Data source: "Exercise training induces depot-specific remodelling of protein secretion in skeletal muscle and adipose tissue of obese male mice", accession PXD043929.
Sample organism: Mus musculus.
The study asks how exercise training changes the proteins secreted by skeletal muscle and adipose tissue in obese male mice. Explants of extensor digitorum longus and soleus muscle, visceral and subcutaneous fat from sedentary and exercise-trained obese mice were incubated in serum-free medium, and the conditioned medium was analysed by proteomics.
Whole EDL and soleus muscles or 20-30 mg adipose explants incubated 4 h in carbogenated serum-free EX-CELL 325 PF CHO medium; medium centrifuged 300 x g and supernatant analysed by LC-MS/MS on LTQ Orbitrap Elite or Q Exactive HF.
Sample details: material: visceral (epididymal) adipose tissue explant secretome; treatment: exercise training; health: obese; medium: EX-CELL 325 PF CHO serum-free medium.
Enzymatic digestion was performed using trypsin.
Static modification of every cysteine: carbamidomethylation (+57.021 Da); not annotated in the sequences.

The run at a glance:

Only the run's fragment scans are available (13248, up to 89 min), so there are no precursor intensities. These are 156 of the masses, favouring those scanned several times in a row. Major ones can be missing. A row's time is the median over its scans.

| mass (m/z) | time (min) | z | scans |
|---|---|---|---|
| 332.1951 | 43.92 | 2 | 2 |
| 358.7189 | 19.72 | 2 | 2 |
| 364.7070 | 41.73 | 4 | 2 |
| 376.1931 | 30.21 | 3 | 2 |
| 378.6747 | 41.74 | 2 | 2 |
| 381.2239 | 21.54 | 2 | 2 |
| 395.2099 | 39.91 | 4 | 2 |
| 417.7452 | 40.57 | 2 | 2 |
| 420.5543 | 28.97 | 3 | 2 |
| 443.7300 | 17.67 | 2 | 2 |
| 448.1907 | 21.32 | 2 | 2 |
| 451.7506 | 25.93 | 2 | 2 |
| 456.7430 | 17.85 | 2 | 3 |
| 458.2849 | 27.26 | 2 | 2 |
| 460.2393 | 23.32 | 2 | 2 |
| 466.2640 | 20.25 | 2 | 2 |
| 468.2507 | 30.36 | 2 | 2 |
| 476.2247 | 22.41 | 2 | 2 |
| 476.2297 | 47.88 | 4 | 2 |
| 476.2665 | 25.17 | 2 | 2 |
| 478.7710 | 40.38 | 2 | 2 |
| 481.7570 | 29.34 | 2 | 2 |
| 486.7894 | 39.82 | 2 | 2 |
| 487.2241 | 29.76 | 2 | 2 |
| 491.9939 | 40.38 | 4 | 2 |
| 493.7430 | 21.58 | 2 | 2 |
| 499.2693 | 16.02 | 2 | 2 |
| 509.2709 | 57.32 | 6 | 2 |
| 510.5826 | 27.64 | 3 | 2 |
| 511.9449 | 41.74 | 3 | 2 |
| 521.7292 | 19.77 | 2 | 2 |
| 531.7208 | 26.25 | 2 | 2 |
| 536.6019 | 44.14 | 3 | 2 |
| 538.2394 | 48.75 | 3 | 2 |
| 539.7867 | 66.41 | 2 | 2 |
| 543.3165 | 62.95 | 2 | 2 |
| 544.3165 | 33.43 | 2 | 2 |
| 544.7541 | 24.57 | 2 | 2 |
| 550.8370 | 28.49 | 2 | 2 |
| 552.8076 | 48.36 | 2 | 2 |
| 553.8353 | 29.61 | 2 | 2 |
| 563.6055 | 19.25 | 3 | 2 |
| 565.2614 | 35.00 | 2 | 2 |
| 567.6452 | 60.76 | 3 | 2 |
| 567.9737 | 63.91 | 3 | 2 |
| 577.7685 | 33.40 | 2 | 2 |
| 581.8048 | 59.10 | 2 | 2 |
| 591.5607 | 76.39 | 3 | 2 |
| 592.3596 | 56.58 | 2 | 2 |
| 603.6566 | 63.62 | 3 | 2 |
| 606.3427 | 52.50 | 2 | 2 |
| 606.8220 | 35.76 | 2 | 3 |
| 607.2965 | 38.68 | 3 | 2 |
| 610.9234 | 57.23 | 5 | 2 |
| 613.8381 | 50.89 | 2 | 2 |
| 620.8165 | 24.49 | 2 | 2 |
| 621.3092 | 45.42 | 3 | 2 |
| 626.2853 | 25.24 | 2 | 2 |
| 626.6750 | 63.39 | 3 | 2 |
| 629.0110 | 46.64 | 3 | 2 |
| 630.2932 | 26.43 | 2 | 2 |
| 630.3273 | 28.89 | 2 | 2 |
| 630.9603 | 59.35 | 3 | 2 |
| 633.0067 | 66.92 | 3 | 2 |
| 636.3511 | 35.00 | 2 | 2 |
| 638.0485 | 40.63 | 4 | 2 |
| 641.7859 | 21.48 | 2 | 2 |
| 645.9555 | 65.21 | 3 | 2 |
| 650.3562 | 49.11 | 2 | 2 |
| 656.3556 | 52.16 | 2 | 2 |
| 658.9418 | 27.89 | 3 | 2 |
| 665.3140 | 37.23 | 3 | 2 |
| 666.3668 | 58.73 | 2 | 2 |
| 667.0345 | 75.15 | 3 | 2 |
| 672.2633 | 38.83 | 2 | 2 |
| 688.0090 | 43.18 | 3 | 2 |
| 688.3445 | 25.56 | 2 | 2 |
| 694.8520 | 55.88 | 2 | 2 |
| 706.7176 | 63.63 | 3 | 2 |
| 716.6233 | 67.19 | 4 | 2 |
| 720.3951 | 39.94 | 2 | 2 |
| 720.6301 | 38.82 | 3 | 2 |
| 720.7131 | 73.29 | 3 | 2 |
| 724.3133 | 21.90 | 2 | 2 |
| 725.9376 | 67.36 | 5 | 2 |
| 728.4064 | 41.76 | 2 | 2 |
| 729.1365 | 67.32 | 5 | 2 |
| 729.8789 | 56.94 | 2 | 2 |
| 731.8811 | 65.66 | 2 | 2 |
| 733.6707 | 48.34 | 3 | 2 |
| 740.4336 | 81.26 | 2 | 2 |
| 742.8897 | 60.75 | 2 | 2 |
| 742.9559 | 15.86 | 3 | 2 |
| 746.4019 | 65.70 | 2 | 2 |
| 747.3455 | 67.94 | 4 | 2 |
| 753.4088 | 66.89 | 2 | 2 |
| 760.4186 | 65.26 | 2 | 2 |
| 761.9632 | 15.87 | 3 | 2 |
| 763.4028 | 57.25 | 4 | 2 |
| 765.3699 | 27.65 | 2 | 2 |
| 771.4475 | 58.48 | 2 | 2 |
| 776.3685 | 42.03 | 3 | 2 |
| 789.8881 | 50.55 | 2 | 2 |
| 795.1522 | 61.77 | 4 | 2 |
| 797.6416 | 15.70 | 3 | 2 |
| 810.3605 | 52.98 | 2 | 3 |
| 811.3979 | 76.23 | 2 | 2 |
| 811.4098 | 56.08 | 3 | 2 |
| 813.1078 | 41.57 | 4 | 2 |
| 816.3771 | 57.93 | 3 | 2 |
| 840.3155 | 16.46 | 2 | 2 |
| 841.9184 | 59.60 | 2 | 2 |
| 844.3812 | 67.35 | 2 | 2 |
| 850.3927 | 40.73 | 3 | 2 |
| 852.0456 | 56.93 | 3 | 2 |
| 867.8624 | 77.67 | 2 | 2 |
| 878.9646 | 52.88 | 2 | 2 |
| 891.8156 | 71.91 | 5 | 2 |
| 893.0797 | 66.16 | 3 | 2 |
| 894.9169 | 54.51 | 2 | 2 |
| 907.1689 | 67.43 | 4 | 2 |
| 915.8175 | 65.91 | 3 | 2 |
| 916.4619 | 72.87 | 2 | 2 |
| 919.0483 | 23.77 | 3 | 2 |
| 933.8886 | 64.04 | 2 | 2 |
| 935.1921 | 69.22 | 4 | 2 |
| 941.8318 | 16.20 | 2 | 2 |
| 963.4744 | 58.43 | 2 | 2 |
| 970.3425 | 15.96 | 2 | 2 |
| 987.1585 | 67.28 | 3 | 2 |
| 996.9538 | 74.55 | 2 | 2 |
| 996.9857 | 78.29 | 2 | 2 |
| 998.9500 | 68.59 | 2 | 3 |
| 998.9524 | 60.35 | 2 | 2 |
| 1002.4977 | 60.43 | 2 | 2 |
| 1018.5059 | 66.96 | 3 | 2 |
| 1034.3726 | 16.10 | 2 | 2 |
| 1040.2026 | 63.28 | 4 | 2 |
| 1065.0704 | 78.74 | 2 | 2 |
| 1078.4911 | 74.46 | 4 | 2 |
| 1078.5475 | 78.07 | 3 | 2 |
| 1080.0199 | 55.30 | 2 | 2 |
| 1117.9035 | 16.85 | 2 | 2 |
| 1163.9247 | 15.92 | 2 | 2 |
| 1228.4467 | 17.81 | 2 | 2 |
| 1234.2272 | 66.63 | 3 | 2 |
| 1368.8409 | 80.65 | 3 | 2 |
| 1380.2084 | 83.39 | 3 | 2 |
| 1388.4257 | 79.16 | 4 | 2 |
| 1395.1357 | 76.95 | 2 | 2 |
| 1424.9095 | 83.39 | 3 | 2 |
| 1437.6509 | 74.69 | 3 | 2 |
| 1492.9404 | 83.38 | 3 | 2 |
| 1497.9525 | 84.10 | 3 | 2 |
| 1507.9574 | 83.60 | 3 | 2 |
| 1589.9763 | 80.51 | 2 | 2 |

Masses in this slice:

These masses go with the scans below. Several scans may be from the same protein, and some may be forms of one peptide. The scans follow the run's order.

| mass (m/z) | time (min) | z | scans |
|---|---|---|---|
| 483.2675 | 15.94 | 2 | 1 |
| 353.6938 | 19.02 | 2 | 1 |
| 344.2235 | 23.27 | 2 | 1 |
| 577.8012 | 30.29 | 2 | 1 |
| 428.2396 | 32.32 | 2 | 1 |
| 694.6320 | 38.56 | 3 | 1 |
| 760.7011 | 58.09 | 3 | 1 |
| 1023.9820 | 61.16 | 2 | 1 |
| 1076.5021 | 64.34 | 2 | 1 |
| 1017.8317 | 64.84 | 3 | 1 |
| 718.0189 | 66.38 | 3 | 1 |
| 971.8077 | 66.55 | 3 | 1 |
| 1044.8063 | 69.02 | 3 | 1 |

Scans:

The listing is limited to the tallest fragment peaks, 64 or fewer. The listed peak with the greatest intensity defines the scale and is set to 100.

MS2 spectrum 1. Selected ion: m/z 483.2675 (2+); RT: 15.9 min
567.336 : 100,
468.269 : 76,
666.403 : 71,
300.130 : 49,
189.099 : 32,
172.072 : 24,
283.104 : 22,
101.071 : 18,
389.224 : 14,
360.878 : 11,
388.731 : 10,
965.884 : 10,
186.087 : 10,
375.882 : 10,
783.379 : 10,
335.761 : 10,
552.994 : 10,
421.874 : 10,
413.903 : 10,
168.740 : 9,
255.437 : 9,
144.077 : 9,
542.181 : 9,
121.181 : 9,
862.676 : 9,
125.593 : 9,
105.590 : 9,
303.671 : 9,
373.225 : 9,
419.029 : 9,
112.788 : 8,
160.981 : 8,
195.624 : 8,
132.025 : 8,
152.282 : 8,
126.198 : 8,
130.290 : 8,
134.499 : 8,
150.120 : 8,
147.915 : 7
Labelled peaks:
mz,ion
101.071,Imm-Q
144.077,a2+
172.072,b2+
186.087,internal GQ
283.104,b3-NH3+
300.130,b3+
389.224,y7-NH3++
468.269,y4+
567.336,y5+
666.403,y6+
Call: NGQVVGHVR (confidence 0.99)
Source protein: Sarcosine dehydrogenase, mitochondrial (Sardh, Q99LB7)

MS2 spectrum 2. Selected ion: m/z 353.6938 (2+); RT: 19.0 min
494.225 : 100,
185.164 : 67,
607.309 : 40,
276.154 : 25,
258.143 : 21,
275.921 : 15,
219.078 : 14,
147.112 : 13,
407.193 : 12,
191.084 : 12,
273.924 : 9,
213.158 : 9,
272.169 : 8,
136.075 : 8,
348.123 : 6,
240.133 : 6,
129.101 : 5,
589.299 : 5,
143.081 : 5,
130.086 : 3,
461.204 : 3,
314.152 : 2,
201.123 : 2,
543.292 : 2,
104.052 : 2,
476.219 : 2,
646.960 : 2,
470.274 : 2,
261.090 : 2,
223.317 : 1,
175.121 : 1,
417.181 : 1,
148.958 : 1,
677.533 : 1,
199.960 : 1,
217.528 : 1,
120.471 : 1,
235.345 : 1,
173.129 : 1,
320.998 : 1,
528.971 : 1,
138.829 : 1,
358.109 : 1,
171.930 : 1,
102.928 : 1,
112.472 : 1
Labelled peaks:
mz,ion
104.052,Imm-M
173.129,internal LS-CO
185.164,a2+
191.084,internal SM-CO
201.123,internal LS
213.158,b2+
219.078,internal SM
258.143,y3-H2O+
276.154,y3+
407.193,y4+
476.219,y5-H2O+
494.225,y5+
589.299,b6+
607.309,y6+
Call: VLSMTGV (confidence 0.98)
Source protein: GTP cyclohydrolase 1 feedback regulatory protein (Gchfr, P99025)

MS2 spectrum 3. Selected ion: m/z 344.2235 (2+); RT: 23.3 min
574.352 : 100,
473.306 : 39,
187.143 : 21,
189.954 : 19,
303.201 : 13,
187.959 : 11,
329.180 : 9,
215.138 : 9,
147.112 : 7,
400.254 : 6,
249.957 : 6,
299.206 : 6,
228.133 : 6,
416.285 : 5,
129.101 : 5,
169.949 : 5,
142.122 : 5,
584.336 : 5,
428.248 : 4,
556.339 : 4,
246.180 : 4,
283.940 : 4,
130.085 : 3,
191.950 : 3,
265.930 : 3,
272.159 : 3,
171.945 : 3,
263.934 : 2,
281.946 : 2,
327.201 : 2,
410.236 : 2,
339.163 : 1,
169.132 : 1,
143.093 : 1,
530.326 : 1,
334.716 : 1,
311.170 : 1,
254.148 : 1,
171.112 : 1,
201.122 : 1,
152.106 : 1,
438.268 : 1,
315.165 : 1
Labelled peaks:
mz,ion
129.101,y1-H2O+
130.085,y1-NH3+
147.112,y1+
171.112,internal GL
187.143,a2+
215.138,b2+
228.133,internal GLG
246.180,y2+
254.148,b3-H2O+
272.159,b3+
303.201,y3+
327.201,internal GLGV
329.180,internal TGLG
416.285,y4+
473.306,y5+
556.339,y6-H2O+
574.352,y6+
Call: ITGLGVK (confidence 0.99)
Source protein: Regucalcin (Rgn, Q64374)

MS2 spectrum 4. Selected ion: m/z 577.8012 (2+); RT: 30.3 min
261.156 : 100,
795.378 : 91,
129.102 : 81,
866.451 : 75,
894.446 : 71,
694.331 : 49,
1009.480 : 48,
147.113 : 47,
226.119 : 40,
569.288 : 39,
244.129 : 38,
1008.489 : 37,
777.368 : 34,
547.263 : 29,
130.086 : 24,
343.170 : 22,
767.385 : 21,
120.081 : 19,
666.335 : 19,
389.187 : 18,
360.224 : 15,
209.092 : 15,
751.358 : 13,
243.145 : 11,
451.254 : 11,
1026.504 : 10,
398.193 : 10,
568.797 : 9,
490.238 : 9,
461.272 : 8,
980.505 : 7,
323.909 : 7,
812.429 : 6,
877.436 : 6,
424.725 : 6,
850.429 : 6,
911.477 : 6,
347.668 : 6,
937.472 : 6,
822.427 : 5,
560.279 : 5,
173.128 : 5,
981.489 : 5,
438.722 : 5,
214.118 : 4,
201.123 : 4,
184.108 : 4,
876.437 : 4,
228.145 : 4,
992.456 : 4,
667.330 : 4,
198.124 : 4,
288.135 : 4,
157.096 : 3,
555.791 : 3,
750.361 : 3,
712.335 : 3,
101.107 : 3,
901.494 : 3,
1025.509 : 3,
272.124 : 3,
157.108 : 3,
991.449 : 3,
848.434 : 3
Labelled peaks:
mz,ion
101.107,Imm-K
120.081,Imm-F
129.102,y1-H2O+
130.086,y1-NH3+
147.113,y1+
173.128,internal TV-CO
201.123,internal TV
214.118,internal VN
228.145,b2+
243.145,y2-H2O+
244.129,y2-NH3+
261.156,y2+
343.170,b3+
347.668,b6++
360.224,y3+
389.187,b7-H2O++
398.193,b7++
438.722,b8-H2O++
461.272,y4+
490.238,b4+
547.263,b5+
568.797,precursor-H2O++
569.288,precursor-NH3++
666.335,a6+
694.331,b6+
767.385,a7+
777.368,b7-H2O+
795.378,b7+
812.429,y7+
866.451,a8+
876.437,b8-H2O+
894.446,b8+
1008.489,b9+
Call: RADFGFTVNK (confidence 0.99)
Source protein: Sarcosine dehydrogenase, mitochondrial (Sardh, Q99LB7)

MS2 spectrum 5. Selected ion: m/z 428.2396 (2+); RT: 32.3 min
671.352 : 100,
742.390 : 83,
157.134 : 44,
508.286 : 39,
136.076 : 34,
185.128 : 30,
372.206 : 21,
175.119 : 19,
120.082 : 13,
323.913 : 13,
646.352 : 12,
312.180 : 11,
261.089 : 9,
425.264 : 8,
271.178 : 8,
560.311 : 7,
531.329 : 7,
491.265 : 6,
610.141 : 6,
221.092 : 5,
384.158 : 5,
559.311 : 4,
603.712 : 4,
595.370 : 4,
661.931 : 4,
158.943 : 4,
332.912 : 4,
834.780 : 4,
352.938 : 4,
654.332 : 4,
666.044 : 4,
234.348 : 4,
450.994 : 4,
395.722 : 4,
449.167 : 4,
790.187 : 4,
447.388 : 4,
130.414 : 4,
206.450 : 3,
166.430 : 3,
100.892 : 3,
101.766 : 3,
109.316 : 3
Labelled peaks:
mz,ion
136.076,Imm-Y
157.134,a2+
175.119,y1+
185.128,b2+
221.092,internal YG
271.178,y2-NH3+
384.158,internal YGY
491.265,y4-NH3+
508.286,y4+
654.332,y5-NH3+
671.352,y5+
742.390,y6+
Call: IAYGYIR (confidence 0.95)
Source protein: Sarcosine dehydrogenase, mitochondrial (Sardh, Q99LB7)

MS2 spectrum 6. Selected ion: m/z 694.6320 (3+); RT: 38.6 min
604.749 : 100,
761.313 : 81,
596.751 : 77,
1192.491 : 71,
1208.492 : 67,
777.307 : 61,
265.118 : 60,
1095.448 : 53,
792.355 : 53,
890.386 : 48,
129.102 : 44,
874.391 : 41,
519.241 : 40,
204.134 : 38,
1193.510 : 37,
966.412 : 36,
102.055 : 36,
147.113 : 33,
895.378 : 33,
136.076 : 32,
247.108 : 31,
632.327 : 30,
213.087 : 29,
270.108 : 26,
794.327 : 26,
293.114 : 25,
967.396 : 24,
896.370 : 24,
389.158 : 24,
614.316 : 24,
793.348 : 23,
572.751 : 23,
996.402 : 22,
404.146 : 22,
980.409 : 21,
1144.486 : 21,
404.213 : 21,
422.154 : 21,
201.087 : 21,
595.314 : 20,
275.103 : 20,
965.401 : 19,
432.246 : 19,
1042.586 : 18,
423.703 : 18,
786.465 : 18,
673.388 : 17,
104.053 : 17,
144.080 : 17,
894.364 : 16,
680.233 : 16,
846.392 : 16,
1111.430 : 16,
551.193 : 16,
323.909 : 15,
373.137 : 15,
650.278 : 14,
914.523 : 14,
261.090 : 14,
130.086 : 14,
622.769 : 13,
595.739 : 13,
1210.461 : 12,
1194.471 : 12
Labelled peaks:
mz,ion
102.055,Imm-E
104.053,Imm-M
129.102,y1-H2O+
130.086,y1-NH3+
147.113,y1+
204.134,y2+
261.090,b2+
270.108,internal PDG
373.137,internal DEQ
404.213,y4+
519.241,y5+
572.751,y11-CH4SO++
595.739,y11-H2O++
604.749,y11++
614.316,y6-H2O+
632.327,y6+
761.313,b6+
792.355,y7+
874.391,b7+
996.402,y9+
1111.430,y10+
1144.486,y11-CH4SO+
1208.492,y11+
Call: MEKDEQIPDGM(ox)CIDAEGK (confidence 0.75) or M(ox)EKDEQIPDGMCIDAEGK (confidence 0.25)
Source protein: Regucalcin (Rgn, Q64374)

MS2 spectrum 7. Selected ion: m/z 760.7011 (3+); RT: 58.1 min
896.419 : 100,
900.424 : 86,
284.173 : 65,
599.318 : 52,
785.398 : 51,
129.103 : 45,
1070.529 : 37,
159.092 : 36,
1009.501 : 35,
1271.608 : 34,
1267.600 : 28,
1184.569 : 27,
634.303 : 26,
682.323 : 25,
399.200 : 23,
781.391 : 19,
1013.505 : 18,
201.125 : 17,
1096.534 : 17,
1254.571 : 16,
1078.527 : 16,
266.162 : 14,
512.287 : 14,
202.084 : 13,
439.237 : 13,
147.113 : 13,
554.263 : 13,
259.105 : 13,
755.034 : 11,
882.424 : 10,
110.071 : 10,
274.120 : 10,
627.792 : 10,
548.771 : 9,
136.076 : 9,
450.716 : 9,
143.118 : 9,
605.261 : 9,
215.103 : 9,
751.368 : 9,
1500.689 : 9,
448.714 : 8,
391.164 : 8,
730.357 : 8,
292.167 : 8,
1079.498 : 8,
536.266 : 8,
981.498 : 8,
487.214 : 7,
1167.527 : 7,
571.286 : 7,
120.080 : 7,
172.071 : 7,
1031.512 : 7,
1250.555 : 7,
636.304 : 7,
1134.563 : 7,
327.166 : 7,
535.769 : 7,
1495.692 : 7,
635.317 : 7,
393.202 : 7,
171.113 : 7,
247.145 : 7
Labelled peaks:
mz,ion
110.071,Imm-H
120.080,Imm-F
129.103,y1-H2O+
136.076,Imm-Y
143.118,internal GL-CO
147.113,y1+
159.092,Imm-W
171.113,internal GL
172.071,internal NG
201.125,internal IS
202.084,internal SN
215.103,internal VD
259.105,internal SNG
266.162,y2-H2O+
274.120,internal WS
284.173,y2+
292.167,b2+
391.164,internal FDQ
393.202,y6++
399.200,y3+
439.237,b3+
448.714,b7++
450.716,y7++
512.287,y4+
535.769,y9++
548.771,b9++
554.263,b4+
599.318,y5+
627.792,y11-NH3++
634.303,b11++
636.304,y11++
682.323,b5+
755.034,precursor-NH3+++
781.391,b6+
785.398,y6+
896.419,b7+
900.424,y7+
1009.501,b8+
1013.505,y8+
1070.529,y9+
1078.527,b9-H2O+
1079.498,b9-NH3+
1096.534,b9+
1184.569,y10+
1254.571,y11-NH3+
1267.600,b11+
1271.608,y11+
Call: KYFDQVDISNGLDWSLDHK (confidence 0.99)
Source protein: Regucalcin (Rgn, Q64374)

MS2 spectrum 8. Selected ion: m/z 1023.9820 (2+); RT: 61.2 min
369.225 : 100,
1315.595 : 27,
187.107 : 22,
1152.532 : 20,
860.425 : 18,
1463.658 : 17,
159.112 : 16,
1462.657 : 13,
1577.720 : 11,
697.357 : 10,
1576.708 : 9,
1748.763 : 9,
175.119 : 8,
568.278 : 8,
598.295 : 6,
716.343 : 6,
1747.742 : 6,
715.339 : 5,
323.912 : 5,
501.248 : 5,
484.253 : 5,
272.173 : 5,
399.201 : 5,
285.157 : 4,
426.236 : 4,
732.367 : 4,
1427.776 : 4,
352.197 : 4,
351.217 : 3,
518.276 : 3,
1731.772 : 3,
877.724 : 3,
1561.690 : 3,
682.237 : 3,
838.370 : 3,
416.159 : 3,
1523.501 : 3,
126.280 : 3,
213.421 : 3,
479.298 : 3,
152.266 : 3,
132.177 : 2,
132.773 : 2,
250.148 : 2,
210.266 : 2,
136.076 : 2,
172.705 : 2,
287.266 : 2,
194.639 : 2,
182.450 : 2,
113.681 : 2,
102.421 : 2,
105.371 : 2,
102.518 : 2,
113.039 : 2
Labelled peaks:
mz,ion
136.076,Imm-Y
159.112,a2+
175.119,y1+
187.107,b2+
272.173,y2+
285.157,internal LGN
351.217,y3-H2O+
352.197,y3-NH3+
369.225,y3+
399.201,internal LGNN
484.253,y4+
568.278,b6-NH3+
598.295,y5+
697.357,y6+
715.339,b7-NH3+
732.367,b7+
860.425,y7+
1152.532,y9+
1315.595,y10+
1462.657,y11+
1463.658,y11+ iso1
1576.708,y12+
1577.720,y12+ iso1
Call: SVLGNNFYEYYVNDPPR (confidence 0.99)
Source protein: GTP cyclohydrolase 1 feedback regulatory protein (Gchfr, P99025)

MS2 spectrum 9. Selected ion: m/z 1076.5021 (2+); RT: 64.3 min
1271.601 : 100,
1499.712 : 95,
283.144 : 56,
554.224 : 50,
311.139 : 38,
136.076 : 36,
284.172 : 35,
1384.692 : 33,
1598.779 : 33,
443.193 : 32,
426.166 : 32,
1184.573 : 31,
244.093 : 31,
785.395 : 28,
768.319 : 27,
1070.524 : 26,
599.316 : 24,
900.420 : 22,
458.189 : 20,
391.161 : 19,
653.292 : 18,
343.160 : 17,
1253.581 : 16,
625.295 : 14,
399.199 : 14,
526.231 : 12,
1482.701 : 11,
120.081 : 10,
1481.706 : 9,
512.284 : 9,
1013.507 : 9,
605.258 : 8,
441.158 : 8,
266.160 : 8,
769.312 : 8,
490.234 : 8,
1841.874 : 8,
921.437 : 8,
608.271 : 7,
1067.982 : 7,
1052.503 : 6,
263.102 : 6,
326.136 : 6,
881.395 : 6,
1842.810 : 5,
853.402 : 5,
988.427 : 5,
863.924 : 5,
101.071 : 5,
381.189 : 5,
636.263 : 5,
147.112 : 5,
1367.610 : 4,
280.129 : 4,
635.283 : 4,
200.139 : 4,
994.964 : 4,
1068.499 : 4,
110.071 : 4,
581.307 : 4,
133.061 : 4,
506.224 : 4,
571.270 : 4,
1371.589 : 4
Against scan 7, the neutral mass is about 128.09 Da lighter. Shared peaks include that scan's y4+, y5+, y6+, y7+, y8+, y9+, y10+ and y11+. Moved by the same mass: scan 7's b3+ to 311.139 (b2+ here), b4+ to 426.166 (b3+ here), b5+ to 554.224 (b4+ here), b6+ to 653.292 (b5+ here), b7+ to 768.319 (b6+ here).
Labelled peaks:
mz,ion
101.071,Imm-Q
110.071,Imm-H
120.081,Imm-F
136.076,Imm-Y
147.112,y1+
244.093,internal DQ
263.102,internal FD
266.160,y2-H2O+
283.144,a2+
284.172,y2+
311.139,b2+
343.160,internal DQV
381.189,y3-H2O+
391.161,internal FDQ
399.199,y3+
426.166,b3+
458.189,internal DQVD
512.284,y4+
526.231,a4+
554.224,b4+
581.307,y5-H2O+
599.316,y5+
625.295,a5+
635.283,b5-H2O+
636.263,b5-NH3+
653.292,b5+
768.319,b6+
785.395,y6+
863.924,y15++
881.395,b7+
900.420,y7+
921.437,y16++
994.964,y17++
1013.507,y8+
1067.982,precursor-NH3++
1070.524,y9+
1184.573,y10+
1253.581,y11-H2O+
1271.601,y11+
1367.610,b12+
1384.692,y12+
1481.706,y13-H2O+
1482.701,y13-NH3+
1499.712,y13+
1598.779,y14+
1841.874,y16+
Call: YFDQVDISNGLDWSLDHK (confidence 0.99)
Source protein: Regucalcin (Rgn, Q64374)

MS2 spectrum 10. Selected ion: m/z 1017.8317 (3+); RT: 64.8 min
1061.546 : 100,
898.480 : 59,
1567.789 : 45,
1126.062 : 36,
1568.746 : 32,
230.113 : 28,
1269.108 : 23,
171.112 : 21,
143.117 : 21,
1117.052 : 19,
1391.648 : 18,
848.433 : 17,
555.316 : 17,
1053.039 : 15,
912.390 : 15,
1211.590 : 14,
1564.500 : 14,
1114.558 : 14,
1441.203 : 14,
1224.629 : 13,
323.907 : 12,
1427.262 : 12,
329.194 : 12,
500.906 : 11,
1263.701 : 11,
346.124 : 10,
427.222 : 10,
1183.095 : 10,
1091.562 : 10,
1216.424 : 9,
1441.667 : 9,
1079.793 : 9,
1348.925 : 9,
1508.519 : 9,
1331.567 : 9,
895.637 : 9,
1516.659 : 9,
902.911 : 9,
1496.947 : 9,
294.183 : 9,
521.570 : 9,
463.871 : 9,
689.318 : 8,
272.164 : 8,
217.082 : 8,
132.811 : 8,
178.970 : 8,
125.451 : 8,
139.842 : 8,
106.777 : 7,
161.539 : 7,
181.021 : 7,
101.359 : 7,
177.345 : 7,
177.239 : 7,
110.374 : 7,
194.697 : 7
Labelled peaks:
mz,ion
143.117,a2+
171.112,b2+
217.082,internal TD
272.164,b3+
329.194,y3+
346.124,internal TDE
427.222,internal PTID
555.316,internal PTIDK
848.433,y15++
898.480,y8+
912.390,b9-H2O+
1053.039,y19-NH3++
1061.546,y19++
1117.052,y20-H2O++
1126.062,y20++
1211.590,y11-NH3+
1441.203,y26++
1567.789,y14+
Call: GLTDEDGLEPTIDKPLEDSQPLEMVGPR (confidence 0.90)
Source protein: Inter-alpha-trypsin inhibitor heavy chain H1 (Itih1, Q61702)

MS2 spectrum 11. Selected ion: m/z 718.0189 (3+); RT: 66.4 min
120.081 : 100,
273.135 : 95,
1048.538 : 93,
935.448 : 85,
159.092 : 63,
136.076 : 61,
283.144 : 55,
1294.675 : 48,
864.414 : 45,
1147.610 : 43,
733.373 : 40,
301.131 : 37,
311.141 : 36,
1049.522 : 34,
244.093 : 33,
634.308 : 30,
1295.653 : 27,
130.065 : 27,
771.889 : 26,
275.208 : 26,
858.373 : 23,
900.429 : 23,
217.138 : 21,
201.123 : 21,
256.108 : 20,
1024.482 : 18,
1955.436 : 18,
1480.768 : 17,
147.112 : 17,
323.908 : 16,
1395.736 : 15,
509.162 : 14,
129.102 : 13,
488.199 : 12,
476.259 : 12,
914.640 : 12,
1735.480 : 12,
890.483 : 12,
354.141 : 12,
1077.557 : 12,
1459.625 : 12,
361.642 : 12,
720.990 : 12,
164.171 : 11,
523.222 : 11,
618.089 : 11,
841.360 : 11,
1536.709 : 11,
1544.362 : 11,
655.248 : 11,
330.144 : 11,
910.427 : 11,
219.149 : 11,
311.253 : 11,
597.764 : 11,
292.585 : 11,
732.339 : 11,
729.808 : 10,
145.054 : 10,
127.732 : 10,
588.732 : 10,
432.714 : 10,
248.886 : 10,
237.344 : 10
Labelled peaks:
mz,ion
120.081,Imm-F
129.102,y1-H2O+
147.112,y1+
159.092,Imm-W
244.093,internal EN
273.135,a2+
275.208,y2+
301.131,b2+
330.144,internal NQS
432.714,y7++
488.199,internal DEDK
634.308,y5+
655.248,b5-NH3+
733.373,y6+
841.360,b7-NH3+
858.373,b7+
864.414,y7+
935.448,y8+
1048.538,y9+
1147.610,y10+
1294.675,y11+
1480.768,y13+
Call: NWENQSVFVLAMVDEDKK (confidence 0.99)
Source protein: Regucalcin (Rgn, Q64374)

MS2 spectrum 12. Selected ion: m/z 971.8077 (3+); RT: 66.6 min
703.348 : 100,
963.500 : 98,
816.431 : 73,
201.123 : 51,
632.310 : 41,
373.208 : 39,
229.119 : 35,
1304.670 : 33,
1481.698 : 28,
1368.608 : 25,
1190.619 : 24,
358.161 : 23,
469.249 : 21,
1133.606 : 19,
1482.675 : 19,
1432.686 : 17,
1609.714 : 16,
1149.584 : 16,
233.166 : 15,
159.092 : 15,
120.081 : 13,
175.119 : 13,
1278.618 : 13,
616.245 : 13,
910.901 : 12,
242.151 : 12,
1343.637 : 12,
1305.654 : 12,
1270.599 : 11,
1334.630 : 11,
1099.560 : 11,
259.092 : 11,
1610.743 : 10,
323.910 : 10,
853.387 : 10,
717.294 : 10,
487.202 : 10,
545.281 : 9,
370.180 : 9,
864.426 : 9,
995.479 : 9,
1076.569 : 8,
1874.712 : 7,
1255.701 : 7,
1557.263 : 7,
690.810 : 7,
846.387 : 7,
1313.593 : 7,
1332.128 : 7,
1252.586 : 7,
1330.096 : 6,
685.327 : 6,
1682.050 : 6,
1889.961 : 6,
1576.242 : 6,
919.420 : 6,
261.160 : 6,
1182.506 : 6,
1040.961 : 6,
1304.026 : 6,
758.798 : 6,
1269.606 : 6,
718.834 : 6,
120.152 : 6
Labelled peaks:
mz,ion
120.081,Imm-F
159.092,Imm-W
175.119,y1+
201.123,a2+
229.119,b2+
233.166,internal LF-CO
242.151,internal IQ
259.092,internal EE
261.160,internal LF
358.161,b3+
487.202,b4+
545.281,y4+
616.245,b5+
632.310,y5+
703.348,y6+
717.294,b6+
816.431,y7+
853.387,b15-H2O++
910.901,b17-NH3++
919.420,b17++
963.500,y8+
1133.606,y10+
1149.584,y21++
1190.619,y11+
1304.670,y12+
1334.630,y24-NH3++
1368.608,b12+
1481.698,b13+
1889.961,y17+
Call: DLEEETGLHTGWIQNGGLFIASNQQR (confidence 0.99)
Source protein: Sarcosine dehydrogenase, mitochondrial (Sardh, Q99LB7)

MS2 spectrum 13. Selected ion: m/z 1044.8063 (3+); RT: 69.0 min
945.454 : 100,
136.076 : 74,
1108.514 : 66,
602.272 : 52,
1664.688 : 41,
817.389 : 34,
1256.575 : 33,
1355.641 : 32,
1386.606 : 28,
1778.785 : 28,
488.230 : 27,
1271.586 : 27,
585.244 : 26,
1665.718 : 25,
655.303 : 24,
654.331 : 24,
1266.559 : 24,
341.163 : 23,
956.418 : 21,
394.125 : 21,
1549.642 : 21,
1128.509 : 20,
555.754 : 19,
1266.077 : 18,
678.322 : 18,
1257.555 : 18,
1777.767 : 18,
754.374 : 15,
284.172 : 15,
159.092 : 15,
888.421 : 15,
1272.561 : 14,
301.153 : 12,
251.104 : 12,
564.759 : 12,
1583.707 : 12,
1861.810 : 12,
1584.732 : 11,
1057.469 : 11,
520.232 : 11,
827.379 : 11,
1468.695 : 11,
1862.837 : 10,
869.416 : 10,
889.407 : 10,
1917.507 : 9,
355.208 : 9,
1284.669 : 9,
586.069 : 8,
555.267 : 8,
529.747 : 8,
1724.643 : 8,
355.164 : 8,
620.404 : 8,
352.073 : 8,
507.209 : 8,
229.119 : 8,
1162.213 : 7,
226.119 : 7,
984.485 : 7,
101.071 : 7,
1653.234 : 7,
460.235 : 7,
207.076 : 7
Labelled peaks:
mz,ion
101.071,Imm-Q
136.076,Imm-Y
159.092,Imm-W
226.119,internal PQ
229.119,internal LD
284.172,y2+
341.163,b3+
355.208,y3+
394.125,internal DYD
460.235,a4+
488.230,b4+
507.209,internal LDYD
585.244,b5-NH3+
602.272,b5+
654.331,y6+
655.303,internal PQETAQ
817.389,y7+
827.379,b7+
888.421,y8+
889.407,y15++
945.454,y9+
956.418,b8+
1057.469,b9+
1108.514,y10+
1128.509,b10+
1256.575,b11+
1257.555,y22-NH3++
1266.077,y22++
1271.586,y11+
1355.641,b12+
1386.606,y12+
1468.695,b13+
1549.642,y13+
1664.688,y14+
1777.767,y15+
1778.785,y15+ iso1
1861.810,b16+
Call: PGWFNPQETAQVLDYDYYGAYGNQAHK (confidence 0.99)
Source protein: Sarcosine dehydrogenase, mitochondrial (Sardh, Q99LB7)

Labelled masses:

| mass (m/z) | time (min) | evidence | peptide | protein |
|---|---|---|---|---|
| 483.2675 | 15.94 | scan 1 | NGQVVGHVR | Sardh |
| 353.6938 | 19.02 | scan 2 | VLSMTGV | Gchfr |
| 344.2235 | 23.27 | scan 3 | ITGLGVK | Rgn |
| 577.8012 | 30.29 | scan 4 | RADFGFTVNK | Sardh |
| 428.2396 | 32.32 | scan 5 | IAYGYIR | Sardh |
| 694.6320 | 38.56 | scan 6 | MEKDEQIPDGM(ox)CIDAEGK (site uncertain) | Rgn |
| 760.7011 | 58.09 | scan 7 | KYFDQVDISNGLDWSLDHK | Rgn |
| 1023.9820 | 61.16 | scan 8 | SVLGNNFYEYYVNDPPR | Gchfr |
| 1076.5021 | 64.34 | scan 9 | YFDQVDISNGLDWSLDHK | Rgn |
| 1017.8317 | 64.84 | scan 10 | GLTDEDGLEPTIDKPLEDSQPLEMVGPR | Itih1 |
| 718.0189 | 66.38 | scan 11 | NWENQSVFVLAMVDEDKK | Rgn |
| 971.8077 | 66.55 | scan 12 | DLEEETGLHTGWIQNGGLFIASNQQR | Sardh |
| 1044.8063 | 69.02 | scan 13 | PGWFNPQETAQVLDYDYYGAYGNQAHK | Sardh |

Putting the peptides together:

- Scans 1, 4, 5, 12 and 13: 5 peptides of Sarcosine dehydrogenase, mitochondrial (Sardh, Q99LB7). These scans cover residues 137-162, 509-535, 846-864 and 866-872 of its 919 residues.
- Scans 2 and 8: 2 peptides of GTP cyclohydrolase 1 feedback regulatory protein (Gchfr, P99025). These scans cover residues 38-54 and 67-73 of its 84 residues.
- Scans 3, 6, 7, 9 and 11: 5 peptides of Regucalcin (Rgn, Q64374). These scans cover residues 81-98, 145-163, 196-213 and 284-290 of its 299 residues.